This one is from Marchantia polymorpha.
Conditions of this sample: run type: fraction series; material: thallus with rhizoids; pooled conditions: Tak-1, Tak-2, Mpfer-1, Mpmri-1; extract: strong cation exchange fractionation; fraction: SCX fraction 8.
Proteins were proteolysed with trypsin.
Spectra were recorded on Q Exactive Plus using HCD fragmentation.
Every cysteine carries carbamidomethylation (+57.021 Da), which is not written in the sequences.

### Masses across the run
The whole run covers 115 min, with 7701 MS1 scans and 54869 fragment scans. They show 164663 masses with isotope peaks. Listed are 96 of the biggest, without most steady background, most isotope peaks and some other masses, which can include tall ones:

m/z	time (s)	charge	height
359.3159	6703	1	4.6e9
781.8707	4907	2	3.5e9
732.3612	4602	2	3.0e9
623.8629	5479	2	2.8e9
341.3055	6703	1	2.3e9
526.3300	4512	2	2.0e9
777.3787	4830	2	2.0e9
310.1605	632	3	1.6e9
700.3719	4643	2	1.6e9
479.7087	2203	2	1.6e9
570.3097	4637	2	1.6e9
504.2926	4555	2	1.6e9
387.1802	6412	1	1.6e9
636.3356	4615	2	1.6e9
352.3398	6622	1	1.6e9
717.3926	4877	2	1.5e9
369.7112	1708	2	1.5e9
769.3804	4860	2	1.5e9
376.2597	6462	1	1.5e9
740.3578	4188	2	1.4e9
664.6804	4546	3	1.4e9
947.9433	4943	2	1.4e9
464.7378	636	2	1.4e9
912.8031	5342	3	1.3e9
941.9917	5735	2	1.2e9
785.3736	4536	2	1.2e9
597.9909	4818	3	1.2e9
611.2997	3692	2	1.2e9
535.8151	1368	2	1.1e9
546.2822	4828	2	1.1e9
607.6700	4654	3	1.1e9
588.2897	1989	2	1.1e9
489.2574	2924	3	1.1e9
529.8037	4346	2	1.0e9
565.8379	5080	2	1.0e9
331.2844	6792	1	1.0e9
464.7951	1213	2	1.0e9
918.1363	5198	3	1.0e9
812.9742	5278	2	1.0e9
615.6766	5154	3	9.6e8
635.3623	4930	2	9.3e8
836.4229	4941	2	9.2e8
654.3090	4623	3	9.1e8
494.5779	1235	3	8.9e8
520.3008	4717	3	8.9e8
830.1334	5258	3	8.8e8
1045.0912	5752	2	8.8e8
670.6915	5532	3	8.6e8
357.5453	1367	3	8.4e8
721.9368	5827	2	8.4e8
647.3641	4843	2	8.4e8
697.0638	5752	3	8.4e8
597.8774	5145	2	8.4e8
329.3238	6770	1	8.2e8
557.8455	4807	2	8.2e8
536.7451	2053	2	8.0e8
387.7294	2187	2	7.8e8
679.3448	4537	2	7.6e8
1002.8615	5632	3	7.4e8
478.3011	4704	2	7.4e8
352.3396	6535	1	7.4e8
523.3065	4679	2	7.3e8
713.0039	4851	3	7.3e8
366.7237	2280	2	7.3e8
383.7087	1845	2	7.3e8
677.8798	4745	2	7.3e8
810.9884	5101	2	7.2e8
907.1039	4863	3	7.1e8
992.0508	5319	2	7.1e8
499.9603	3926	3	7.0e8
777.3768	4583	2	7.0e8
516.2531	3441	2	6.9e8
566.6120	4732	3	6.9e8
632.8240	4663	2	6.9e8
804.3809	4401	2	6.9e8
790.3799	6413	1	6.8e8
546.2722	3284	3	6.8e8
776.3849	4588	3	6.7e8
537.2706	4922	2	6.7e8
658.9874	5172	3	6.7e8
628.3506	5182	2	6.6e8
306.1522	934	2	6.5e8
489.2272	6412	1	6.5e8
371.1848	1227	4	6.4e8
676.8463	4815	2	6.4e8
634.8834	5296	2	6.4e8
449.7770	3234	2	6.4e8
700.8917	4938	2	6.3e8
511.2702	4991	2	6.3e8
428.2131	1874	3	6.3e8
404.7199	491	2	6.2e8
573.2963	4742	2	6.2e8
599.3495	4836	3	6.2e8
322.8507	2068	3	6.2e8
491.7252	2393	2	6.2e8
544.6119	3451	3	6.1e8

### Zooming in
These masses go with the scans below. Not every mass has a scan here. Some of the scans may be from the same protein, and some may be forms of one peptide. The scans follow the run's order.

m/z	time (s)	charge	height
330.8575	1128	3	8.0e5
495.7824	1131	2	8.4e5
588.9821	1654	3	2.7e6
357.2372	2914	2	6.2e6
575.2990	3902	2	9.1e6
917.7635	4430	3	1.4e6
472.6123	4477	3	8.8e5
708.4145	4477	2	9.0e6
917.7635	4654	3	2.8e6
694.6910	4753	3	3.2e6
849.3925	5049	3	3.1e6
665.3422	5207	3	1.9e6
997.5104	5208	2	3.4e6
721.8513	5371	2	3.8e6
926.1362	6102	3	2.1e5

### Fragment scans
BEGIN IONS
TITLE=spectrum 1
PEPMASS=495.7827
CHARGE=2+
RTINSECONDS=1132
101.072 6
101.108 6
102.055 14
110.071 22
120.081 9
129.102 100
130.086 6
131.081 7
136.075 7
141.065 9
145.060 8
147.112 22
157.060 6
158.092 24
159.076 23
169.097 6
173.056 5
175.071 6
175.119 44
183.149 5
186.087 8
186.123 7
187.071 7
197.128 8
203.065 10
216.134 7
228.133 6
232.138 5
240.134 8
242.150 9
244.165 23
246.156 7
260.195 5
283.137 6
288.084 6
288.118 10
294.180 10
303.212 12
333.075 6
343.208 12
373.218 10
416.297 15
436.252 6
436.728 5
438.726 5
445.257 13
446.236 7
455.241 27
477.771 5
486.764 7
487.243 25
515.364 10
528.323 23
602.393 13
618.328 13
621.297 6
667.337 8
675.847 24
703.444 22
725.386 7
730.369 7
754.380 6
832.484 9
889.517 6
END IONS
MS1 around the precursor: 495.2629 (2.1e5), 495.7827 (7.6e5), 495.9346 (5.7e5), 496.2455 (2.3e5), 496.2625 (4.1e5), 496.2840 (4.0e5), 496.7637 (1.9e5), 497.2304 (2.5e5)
Likeliest peptide: TGETSVLKR
Match probability: 0.99
Source protein: Uncharacterized protein (Mp_6g03510, A0AAF6BN58)
Assignments: [(101.108, "K immonium"), (102.055, "E immonium"), (131.081, "a2"), (141.065, "b2-H2O"), (158.092, "y1-NH3"), (159.076, "b2"), (175.119, "y1"), (288.118, "b3"), (303.212, "y2"), (416.297, "y3"), (436.252, "y8-H2O²⁺"), (445.257, "y8²⁺"), (515.364, "y4"), (602.393, "y5"), (703.444, "y6"), (832.484, "y7"), (889.517, "y8")]

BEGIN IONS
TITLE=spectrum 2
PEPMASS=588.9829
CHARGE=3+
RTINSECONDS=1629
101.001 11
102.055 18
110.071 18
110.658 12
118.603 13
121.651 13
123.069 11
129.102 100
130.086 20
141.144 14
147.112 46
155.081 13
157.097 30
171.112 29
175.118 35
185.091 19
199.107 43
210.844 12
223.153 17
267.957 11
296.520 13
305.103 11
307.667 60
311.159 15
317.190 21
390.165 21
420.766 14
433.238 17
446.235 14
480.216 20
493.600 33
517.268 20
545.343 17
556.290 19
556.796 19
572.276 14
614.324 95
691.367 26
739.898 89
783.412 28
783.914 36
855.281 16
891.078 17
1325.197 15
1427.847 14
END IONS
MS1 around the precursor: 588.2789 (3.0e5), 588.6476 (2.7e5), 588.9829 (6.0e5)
Likeliest peptide: unidentified

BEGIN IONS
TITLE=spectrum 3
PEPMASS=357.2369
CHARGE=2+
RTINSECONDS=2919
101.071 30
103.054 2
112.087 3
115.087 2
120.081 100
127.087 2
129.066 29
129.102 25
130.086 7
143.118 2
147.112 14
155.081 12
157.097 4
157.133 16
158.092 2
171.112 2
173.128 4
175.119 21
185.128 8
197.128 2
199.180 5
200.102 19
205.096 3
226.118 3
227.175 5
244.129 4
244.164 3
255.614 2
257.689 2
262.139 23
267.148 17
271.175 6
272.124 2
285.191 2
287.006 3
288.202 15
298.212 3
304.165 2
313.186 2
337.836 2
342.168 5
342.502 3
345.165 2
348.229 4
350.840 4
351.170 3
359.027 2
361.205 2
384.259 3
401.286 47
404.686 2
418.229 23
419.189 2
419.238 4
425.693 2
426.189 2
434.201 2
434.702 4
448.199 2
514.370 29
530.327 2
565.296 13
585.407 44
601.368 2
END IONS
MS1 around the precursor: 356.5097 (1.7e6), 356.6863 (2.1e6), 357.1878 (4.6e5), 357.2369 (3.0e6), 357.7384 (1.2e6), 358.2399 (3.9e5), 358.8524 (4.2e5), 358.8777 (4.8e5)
Likeliest peptide: GAALLLR
Match probability: 0.75
Competing matches: something unlisted (prob. 0.25)
Source protein: Uncharacterized protein (Mp_6g03510, A0AAF6BN58), if the peptide is right
Assignments: [(101.071, "a2"), (112.087, "R-NH3 immonium"), (129.066, "b2"), (157.133, "internal AL-CO"), (158.092, "y1-NH3"), (175.119, "y1"), (185.128, "internal AL"), (199.180, "internal LL-CO"), (200.102, "b3"), (227.175, "internal LL"), (257.689, "y4²⁺"), (271.175, "y2-NH3"), (285.191, "a4"), (288.202, "y2"), (298.212, "internal ALL"), (313.186, "b4"), (348.229, "p-H2O²⁺"), (384.259, "y3-NH3"), (401.286, "y3"), (514.370, "y4"), (585.407, "y5")]

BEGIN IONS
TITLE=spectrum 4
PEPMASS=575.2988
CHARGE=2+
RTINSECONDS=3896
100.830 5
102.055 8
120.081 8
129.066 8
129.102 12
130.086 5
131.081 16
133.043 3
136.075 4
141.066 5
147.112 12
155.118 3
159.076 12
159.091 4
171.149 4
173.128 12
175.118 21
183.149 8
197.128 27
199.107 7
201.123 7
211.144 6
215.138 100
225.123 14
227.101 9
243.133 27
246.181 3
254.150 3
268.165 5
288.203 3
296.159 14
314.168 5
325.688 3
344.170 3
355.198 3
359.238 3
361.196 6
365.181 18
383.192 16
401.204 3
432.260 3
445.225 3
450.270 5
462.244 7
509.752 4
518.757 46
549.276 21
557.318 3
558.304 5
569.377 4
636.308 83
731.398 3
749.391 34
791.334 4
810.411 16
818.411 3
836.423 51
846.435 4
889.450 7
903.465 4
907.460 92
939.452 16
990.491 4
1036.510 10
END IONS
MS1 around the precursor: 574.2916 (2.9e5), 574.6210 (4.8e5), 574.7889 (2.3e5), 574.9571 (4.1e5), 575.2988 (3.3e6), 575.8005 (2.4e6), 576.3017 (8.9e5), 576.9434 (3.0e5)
Likeliest peptide: EIASLSSTWR
Match probability: 0.99
Source protein: Uncharacterized protein (Mp_6g03510, A0AAF6BN58)
Assignments: [(102.055, "a1"), (131.081, "internal AS-CO"), (141.066, "internal AS-H2O"), (159.076, "internal AS"), (159.091, "W immonium"), (173.128, "internal SL-CO"), (175.118, "y1"), (201.123, "internal SL"), (215.138, "a2"), (225.123, "b2-H2O"), (243.133, "b2"), (296.159, "b3-H2O"), (314.168, "b3"), (344.170, "y2-NH3"), (361.196, "y2"), (383.192, "b4-H2O"), (401.204, "b4"), (462.244, "y3"), (549.276, "y4"), (636.308, "y5"), (749.391, "y6"), (818.411, "y7-H2O"), (836.423, "y7"), (889.450, "y8-H2O"), (907.460, "y8")]

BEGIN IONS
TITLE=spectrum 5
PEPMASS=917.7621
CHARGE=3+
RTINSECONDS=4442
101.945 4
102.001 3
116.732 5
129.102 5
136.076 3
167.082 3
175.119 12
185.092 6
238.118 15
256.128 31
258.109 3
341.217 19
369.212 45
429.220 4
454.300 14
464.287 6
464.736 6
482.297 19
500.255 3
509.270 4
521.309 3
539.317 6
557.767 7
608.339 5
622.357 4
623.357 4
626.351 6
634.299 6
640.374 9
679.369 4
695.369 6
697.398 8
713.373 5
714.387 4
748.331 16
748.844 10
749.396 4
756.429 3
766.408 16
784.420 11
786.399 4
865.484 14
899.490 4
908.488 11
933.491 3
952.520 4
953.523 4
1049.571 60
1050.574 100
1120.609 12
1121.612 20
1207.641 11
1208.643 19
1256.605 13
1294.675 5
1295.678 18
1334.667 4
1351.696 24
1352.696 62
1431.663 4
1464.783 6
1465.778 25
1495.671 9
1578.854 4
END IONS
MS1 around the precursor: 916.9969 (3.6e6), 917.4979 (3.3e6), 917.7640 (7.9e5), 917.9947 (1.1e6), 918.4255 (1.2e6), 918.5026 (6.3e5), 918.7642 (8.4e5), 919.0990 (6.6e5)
Likeliest peptide: LRGEAMQAAADAAPSAM(ox)CSVIGLDSDK
Match probability: 0.90
Source protein: Malonyl-CoA:ACP transacylase (MAT) domain-containing protein (AXG93_2550s1400, A0A176VNC4)
Assignments: [(129.102, "y1-H2O"), (429.220, "b8²⁺"), (464.736, "b9²⁺"), (500.255, "b10²⁺"), (557.767, "b11²⁺"), (634.299, "y6"), (748.331, "y14²⁺"), (786.399, "b7"), (933.491, "y9"), (1256.605, "b13"), (1495.671, "y14")]

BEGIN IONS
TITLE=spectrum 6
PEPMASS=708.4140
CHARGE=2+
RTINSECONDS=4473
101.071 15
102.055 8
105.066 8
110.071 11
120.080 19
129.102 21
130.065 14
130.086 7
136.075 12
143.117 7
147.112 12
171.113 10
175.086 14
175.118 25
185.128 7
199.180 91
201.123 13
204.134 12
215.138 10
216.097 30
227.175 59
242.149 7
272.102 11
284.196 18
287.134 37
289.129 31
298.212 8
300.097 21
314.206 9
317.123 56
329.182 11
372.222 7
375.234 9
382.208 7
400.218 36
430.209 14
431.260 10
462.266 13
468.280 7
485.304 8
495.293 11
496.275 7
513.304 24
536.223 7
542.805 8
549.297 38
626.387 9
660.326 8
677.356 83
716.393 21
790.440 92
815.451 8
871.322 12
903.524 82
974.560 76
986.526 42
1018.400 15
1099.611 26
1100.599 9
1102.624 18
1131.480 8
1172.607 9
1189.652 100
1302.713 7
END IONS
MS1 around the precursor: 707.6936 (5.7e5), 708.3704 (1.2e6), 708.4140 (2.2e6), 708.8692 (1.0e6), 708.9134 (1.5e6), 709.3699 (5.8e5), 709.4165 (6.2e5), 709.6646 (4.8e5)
Likeliest peptide: ILSQALIQSSSLR
Match probability: 0.99
Source protein: a variant or close relative of Uncharacterized protein (Mp_6g03510, A0AAF6BN58)
Assignments: [(101.071, "Q immonium"), (175.118, "y1"), (185.128, "internal AL"), (199.180, "a2"), (201.123, "internal LS"), (216.097, "internal SQ"), (227.175, "b2"), (242.149, "internal IQ"), (287.134, "internal SQA"), (298.212, "internal ALI"), (314.206, "b3"), (329.182, "internal LSQ"), (375.234, "y3"), (400.218, "internal LSQA"), (462.266, "y4"), (485.304, "a5"), (495.293, "b5-H2O"), (496.275, "b5-NH3"), (513.304, "b5"), (542.805, "y10-H2O²⁺"), (549.297, "y5"), (626.387, "b6"), (660.326, "y6-NH3"), (677.356, "y6"), (790.440, "y7"), (903.524, "y8"), (974.560, "y9"), (1102.624, "y10"), (1189.652, "y11")]

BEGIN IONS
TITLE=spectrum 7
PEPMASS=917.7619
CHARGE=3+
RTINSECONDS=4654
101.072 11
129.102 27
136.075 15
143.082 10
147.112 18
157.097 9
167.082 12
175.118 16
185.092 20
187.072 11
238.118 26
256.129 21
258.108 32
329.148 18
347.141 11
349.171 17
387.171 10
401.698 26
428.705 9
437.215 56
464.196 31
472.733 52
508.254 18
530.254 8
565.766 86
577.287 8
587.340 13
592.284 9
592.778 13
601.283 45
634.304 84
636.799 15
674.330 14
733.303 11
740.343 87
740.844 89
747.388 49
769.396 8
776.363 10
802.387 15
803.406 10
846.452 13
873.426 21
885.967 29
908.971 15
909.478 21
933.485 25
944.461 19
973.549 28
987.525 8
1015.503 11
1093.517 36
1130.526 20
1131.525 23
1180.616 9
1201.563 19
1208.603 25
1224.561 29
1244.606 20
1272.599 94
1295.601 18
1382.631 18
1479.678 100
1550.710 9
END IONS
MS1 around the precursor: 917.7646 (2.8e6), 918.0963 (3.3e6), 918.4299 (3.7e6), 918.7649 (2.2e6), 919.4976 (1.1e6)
Likeliest peptide: LRGEAM(ox)QAAADAAPSAMCSVIGLDSDK
Match probability: 0.99
Source protein: Malonyl-CoA:ACP transacylase (MAT) domain-containing protein (AXG93_2550s1400, A0A176VNC4)
Assignments: [(101.072, "Q immonium"), (129.102, "y1-H2O"), (143.082, "internal AA"), (147.112, "y1"), (157.097, "internal PS-CO"), (167.082, "internal PS-H2O"), (185.092, "internal PS"), (187.072, "internal GE"), (238.118, "internal APS-H2O"), (256.129, "internal APS"), (258.108, "internal GEA"), (347.141, "internal AM(ox)Q"), (349.171, "y3"), (387.171, "internal PSAM"), (401.698, "b7²⁺"), (428.705, "b8-NH3²⁺"), (437.215, "b8²⁺"), (464.196, "y4"), (472.733, "b9²⁺"), (508.254, "b10²⁺"), (565.766, "b11²⁺"), (577.287, "y5"), (592.284, "b12-H2O²⁺"), (592.778, "b12-NH3²⁺"), (601.283, "b12²⁺"), (634.304, "y6"), (636.799, "b13²⁺"), (674.330, "b6"), (740.343, "y14²⁺"), (740.844, "y14²⁺ isotope"), (747.388, "y7"), (802.387, "b7"), (846.452, "y8"), (873.426, "b8"), (933.485, "y9"), (944.461, "b9"), (1015.503, "b10"), (1093.517, "y10"), (1130.526, "b11"), (1131.525, "b11 isotope"), (1201.563, "b12"), (1208.603, "b13-CH4SO"), (1224.561, "y11"), (1244.606, "a13"), (1272.599, "b13"), (1295.601, "y12"), (1382.631, "y13"), (1479.678, "y14"), (1550.710, "y15")]

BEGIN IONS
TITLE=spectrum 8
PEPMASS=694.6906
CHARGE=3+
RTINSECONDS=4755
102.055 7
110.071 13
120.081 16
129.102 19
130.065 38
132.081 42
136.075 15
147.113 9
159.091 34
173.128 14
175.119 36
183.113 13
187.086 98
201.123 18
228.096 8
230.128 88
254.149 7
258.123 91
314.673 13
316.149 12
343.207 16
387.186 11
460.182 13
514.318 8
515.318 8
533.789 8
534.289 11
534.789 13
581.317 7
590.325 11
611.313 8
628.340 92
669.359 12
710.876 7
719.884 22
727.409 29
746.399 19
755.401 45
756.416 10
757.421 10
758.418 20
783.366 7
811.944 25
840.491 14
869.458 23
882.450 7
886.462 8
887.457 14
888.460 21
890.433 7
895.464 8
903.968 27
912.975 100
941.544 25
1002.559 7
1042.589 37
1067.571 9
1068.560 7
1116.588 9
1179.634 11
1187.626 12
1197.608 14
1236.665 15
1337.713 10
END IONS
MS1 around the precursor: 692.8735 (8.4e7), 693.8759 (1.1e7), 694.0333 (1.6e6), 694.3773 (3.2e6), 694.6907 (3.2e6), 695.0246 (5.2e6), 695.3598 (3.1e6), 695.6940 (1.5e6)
Likeliest peptide: AWSDIATTGHTTIVPQLDR
Match probability: 0.99
Source protein: Uncharacterized protein (Mp_5g08930, A0AAF6BGF4)
Assignments: [(110.071, "H immonium"), (159.091, "W immonium"), (175.119, "y1"), (230.128, "a2"), (258.123, "b2"), (314.673, "y5²⁺"), (316.149, "internal SDI"), (387.186, "internal SDIA"), (460.182, "b4"), (581.317, "y10-H2O²⁺"), (590.325, "y10²⁺"), (611.313, "y5-NH3"), (628.340, "y5"), (669.359, "y12²⁺"), (710.876, "y13-H2O²⁺"), (719.884, "y13²⁺"), (727.409, "y6"), (746.399, "y14-H2O²⁺"), (755.401, "y14²⁺"), (811.944, "y15²⁺"), (840.491, "y7"), (869.458, "y16²⁺"), (903.968, "y17-H2O²⁺"), (912.975, "y17²⁺"), (941.544, "y8"), (1042.589, "y9"), (1236.665, "y11"), (1337.713, "y12")]

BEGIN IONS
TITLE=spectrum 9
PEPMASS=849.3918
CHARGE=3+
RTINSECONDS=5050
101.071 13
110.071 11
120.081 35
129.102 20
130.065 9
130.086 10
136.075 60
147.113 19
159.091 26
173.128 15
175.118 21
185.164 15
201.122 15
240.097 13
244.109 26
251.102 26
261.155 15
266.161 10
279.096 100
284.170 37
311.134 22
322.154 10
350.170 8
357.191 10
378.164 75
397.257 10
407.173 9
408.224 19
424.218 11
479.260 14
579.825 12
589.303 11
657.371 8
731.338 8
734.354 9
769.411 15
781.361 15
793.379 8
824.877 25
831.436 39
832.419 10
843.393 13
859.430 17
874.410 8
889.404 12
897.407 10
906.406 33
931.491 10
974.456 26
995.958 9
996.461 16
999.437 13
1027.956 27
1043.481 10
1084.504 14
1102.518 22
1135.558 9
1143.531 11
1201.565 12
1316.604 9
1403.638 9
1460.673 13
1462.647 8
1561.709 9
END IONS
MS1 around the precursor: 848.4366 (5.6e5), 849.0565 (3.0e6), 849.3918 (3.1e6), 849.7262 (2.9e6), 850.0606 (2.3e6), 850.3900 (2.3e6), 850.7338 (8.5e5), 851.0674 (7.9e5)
Likeliest peptide: YDVLGWYSTGSDVQDSDM(ox)LIHK as its M+1 isotope
Match probability: 0.90
Source protein: COP9 signalosome complex subunit 6 (AXG93_1774s1460, A0A176W4C4)
Assignments: [(101.071, "Q immonium"), (110.071, "H immonium"), (129.102, "y1-H2O"), (130.086, "y1-NH3"), (136.075, "Y immonium"), (147.113, "y1"), (159.091, "W immonium"), (244.109, "internal GW"), (251.102, "a2"), (266.161, "y2-H2O"), (279.096, "b2"), (284.170, "y2"), (350.170, "a3"), (357.191, "internal LGW"), (378.164, "b3"), (397.257, "y3"), (657.371, "y5"), (734.354, "b6"), (781.361, "y14²⁺"), (824.877, "y15²⁺"), (859.430, "y7"), (874.410, "y16-CH4SO²⁺"), (897.407, "b7"), (906.406, "y16²⁺"), (974.456, "y8"), (995.958, "y18-CH4SO²⁺"), (996.461, "y18-CH4SO²⁺ isotope"), (999.437, "y17²⁺"), (1027.956, "y18²⁺"), (1084.504, "y19²⁺"), (1102.518, "y9"), (1201.565, "y10"), (1316.604, "y11"), (1403.638, "y12"), (1460.673, "y13"), (1561.709, "y14")]

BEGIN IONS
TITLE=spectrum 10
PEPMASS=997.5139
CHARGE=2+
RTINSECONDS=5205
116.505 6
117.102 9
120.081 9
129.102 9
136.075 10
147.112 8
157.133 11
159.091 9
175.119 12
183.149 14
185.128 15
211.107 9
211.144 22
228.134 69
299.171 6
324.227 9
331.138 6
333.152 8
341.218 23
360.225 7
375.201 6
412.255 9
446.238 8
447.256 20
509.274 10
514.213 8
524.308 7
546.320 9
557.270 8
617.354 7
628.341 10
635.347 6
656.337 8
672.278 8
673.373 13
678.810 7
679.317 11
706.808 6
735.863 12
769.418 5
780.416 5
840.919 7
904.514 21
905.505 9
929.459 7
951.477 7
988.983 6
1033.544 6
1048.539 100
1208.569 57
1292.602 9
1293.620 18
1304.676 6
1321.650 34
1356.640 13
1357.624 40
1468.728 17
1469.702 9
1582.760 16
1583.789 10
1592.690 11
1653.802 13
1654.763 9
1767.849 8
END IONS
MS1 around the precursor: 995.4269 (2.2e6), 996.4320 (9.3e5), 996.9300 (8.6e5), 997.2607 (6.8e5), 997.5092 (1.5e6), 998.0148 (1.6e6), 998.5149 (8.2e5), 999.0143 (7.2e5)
Likeliest peptide: VQIANFLCPGNYAVSGGVK
Match probability: 0.99
Source protein: Malonyl-CoA:ACP transacylase (MAT) domain-containing protein (AXG93_2550s1400, A0A176VNC4)
Assignments: [(120.081, "F immonium"), (129.102, "y1-H2O"), (136.075, "Y immonium"), (147.112, "y1"), (157.133, "internal IA-CO"), (185.128, "internal IA"), (211.107, "b2-NH3"), (228.134, "b2"), (299.171, "internal IAN"), (333.152, "internal ANF"), (341.218, "b3"), (360.225, "y4"), (375.201, "internal NFL"), (412.255, "b4"), (446.238, "internal IANF"), (447.256, "y5"), (509.274, "b5-NH3"), (546.320, "y6"), (617.354, "y7"), (656.337, "b6-NH3"), (673.373, "b6"), (769.418, "b7-NH3"), (780.416, "y8"), (929.459, "b8-NH3"), (951.477, "y10"), (988.983, "p-NH3²⁺"), (1048.539, "y11"), (1208.569, "y12"), (1321.650, "y13"), (1468.728, "y14"), (1582.760, "y15"), (1653.802, "y16")]

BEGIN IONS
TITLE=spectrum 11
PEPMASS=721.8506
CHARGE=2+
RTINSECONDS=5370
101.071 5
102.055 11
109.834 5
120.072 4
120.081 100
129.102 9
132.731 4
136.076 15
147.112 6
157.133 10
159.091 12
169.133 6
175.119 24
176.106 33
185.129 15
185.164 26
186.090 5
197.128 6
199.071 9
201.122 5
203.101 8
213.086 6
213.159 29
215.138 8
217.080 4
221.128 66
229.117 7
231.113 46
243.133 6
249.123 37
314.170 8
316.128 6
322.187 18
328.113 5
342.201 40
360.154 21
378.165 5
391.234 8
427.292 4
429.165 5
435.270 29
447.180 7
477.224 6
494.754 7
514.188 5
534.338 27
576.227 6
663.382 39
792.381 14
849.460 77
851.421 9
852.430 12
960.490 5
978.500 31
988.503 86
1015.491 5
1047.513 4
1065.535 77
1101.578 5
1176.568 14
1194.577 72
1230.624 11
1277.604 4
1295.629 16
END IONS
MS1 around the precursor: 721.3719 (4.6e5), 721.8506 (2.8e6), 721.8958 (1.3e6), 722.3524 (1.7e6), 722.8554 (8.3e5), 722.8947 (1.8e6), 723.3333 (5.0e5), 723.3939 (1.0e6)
Likeliest peptide: FTESEWEVLFR
Match probability: 0.99
Source protein: Uncharacterized protein (Mp_6g03510, A0AAF6BN58)
Assignments: [(102.055, "E immonium"), (120.081, "F immonium"), (159.091, "W immonium"), (175.119, "y1"), (185.164, "internal VL-CO"), (199.071, "internal ES-H2O"), (201.122, "internal EV-CO"), (213.159, "internal VL"), (217.080, "internal ES"), (221.128, "a2"), (229.117, "internal EV"), (231.113, "b2-H2O"), (249.123, "b2"), (316.128, "internal EW"), (322.187, "y2"), (342.201, "internal EVL"), (360.154, "b3-H2O"), (378.165, "b3"), (435.270, "y3"), (534.338, "y4"), (576.227, "b5-H2O"), (663.382, "y5"), (849.460, "y6"), (960.490, "y7-H2O"), (978.500, "y7"), (1065.535, "y8"), (1176.568, "y9-H2O"), (1194.577, "y9"), (1277.604, "y10-H2O"), (1295.629, "y10")]

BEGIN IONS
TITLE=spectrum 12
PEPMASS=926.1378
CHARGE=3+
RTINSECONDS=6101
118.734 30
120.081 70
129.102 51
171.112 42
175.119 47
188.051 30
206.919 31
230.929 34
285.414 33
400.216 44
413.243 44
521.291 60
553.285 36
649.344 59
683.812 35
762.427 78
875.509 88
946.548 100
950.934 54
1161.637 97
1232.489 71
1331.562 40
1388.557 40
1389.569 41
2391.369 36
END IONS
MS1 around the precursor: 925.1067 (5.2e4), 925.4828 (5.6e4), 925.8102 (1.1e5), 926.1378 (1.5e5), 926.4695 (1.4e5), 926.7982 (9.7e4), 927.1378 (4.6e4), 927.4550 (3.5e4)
Likeliest peptide: IGEIDDMEEEAVGILSQALIQSSSLK as its M+1 isotope
Match probability: 0.90
Source protein: Uncharacterized protein (Mp_6g03510, A0AAF6BN58)
Assignments: [(129.102, "y1-H2O"), (171.112, "b2"), (400.216, "internal LSQA"), (413.243, "b4"), (521.291, "y5"), (649.344, "y6"), (762.427, "y7"), (875.509, "y8"), (946.548, "y9"), (1161.637, "y11"), (1232.489, "b11"), (1331.562, "b12"), (1388.557, "b13"), (1389.569, "b13 isotope")]

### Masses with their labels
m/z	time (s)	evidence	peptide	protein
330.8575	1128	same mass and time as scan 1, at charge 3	TGETSVLKR	Uncharacterized protein (A0AAF6BN58)
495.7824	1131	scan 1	TGETSVLKR	Uncharacterized protein (A0AAF6BN58)
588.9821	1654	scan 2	unassigned	-
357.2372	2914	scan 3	GAALLLR (uncertain)	Uncharacterized protein (A0AAF6BN58), if the peptide is right
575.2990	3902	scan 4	EIASLSSTWR	Uncharacterized protein (A0AAF6BN58)
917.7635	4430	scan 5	LRGEAMQAAADAAPSAM(ox)CSVIGLDSDK	Malonyl-CoA:ACP transacylase (MAT) domain-containing protein (A0A176VNC4)
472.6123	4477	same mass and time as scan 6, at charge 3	ILSQALIQSSSLR	a variant or close relative of Uncharacterized protein (A0AAF6BN58)
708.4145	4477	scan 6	ILSQALIQSSSLR	a variant or close relative of Uncharacterized protein (A0AAF6BN58)
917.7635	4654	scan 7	LRGEAM(ox)QAAADAAPSAMCSVIGLDSDK	Malonyl-CoA:ACP transacylase (MAT) domain-containing protein (A0A176VNC4)
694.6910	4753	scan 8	AWSDIATTGHTTIVPQLDR	Uncharacterized protein (A0AAF6BGF4)
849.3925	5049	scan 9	YDVLGWYSTGSDVQDSDM(ox)LIHK as its M+1 isotope	COP9 signalosome complex subunit 6 (A0A176W4C4)
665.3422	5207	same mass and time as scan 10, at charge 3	VQIANFLCPGNYAVSGGVK	Malonyl-CoA:ACP transacylase (MAT) domain-containing protein (A0A176VNC4)
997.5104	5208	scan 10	VQIANFLCPGNYAVSGGVK	Malonyl-CoA:ACP transacylase (MAT) domain-containing protein (A0A176VNC4)
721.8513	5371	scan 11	FTESEWEVLFR	Uncharacterized protein (A0AAF6BN58)
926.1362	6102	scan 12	IGEIDDMEEEAVGILSQALIQSSSLK as its M+1 isotope	Uncharacterized protein (A0AAF6BN58)

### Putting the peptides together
- Scans 1, 4, 6, 11 and 12: 5 peptides of Uncharacterized protein (Mp_6g03510, A0AAF6BN58) or of its close relatives. Scan 3 may belong here too.
- Scans 5, 7 and 10: 2 peptides of Malonyl-CoA:ACP transacylase (MAT) domain-containing protein (AXG93_2550s1400, A0A176VNC4). These scans cover residues 201-227 and 245-263 of its 392 residues.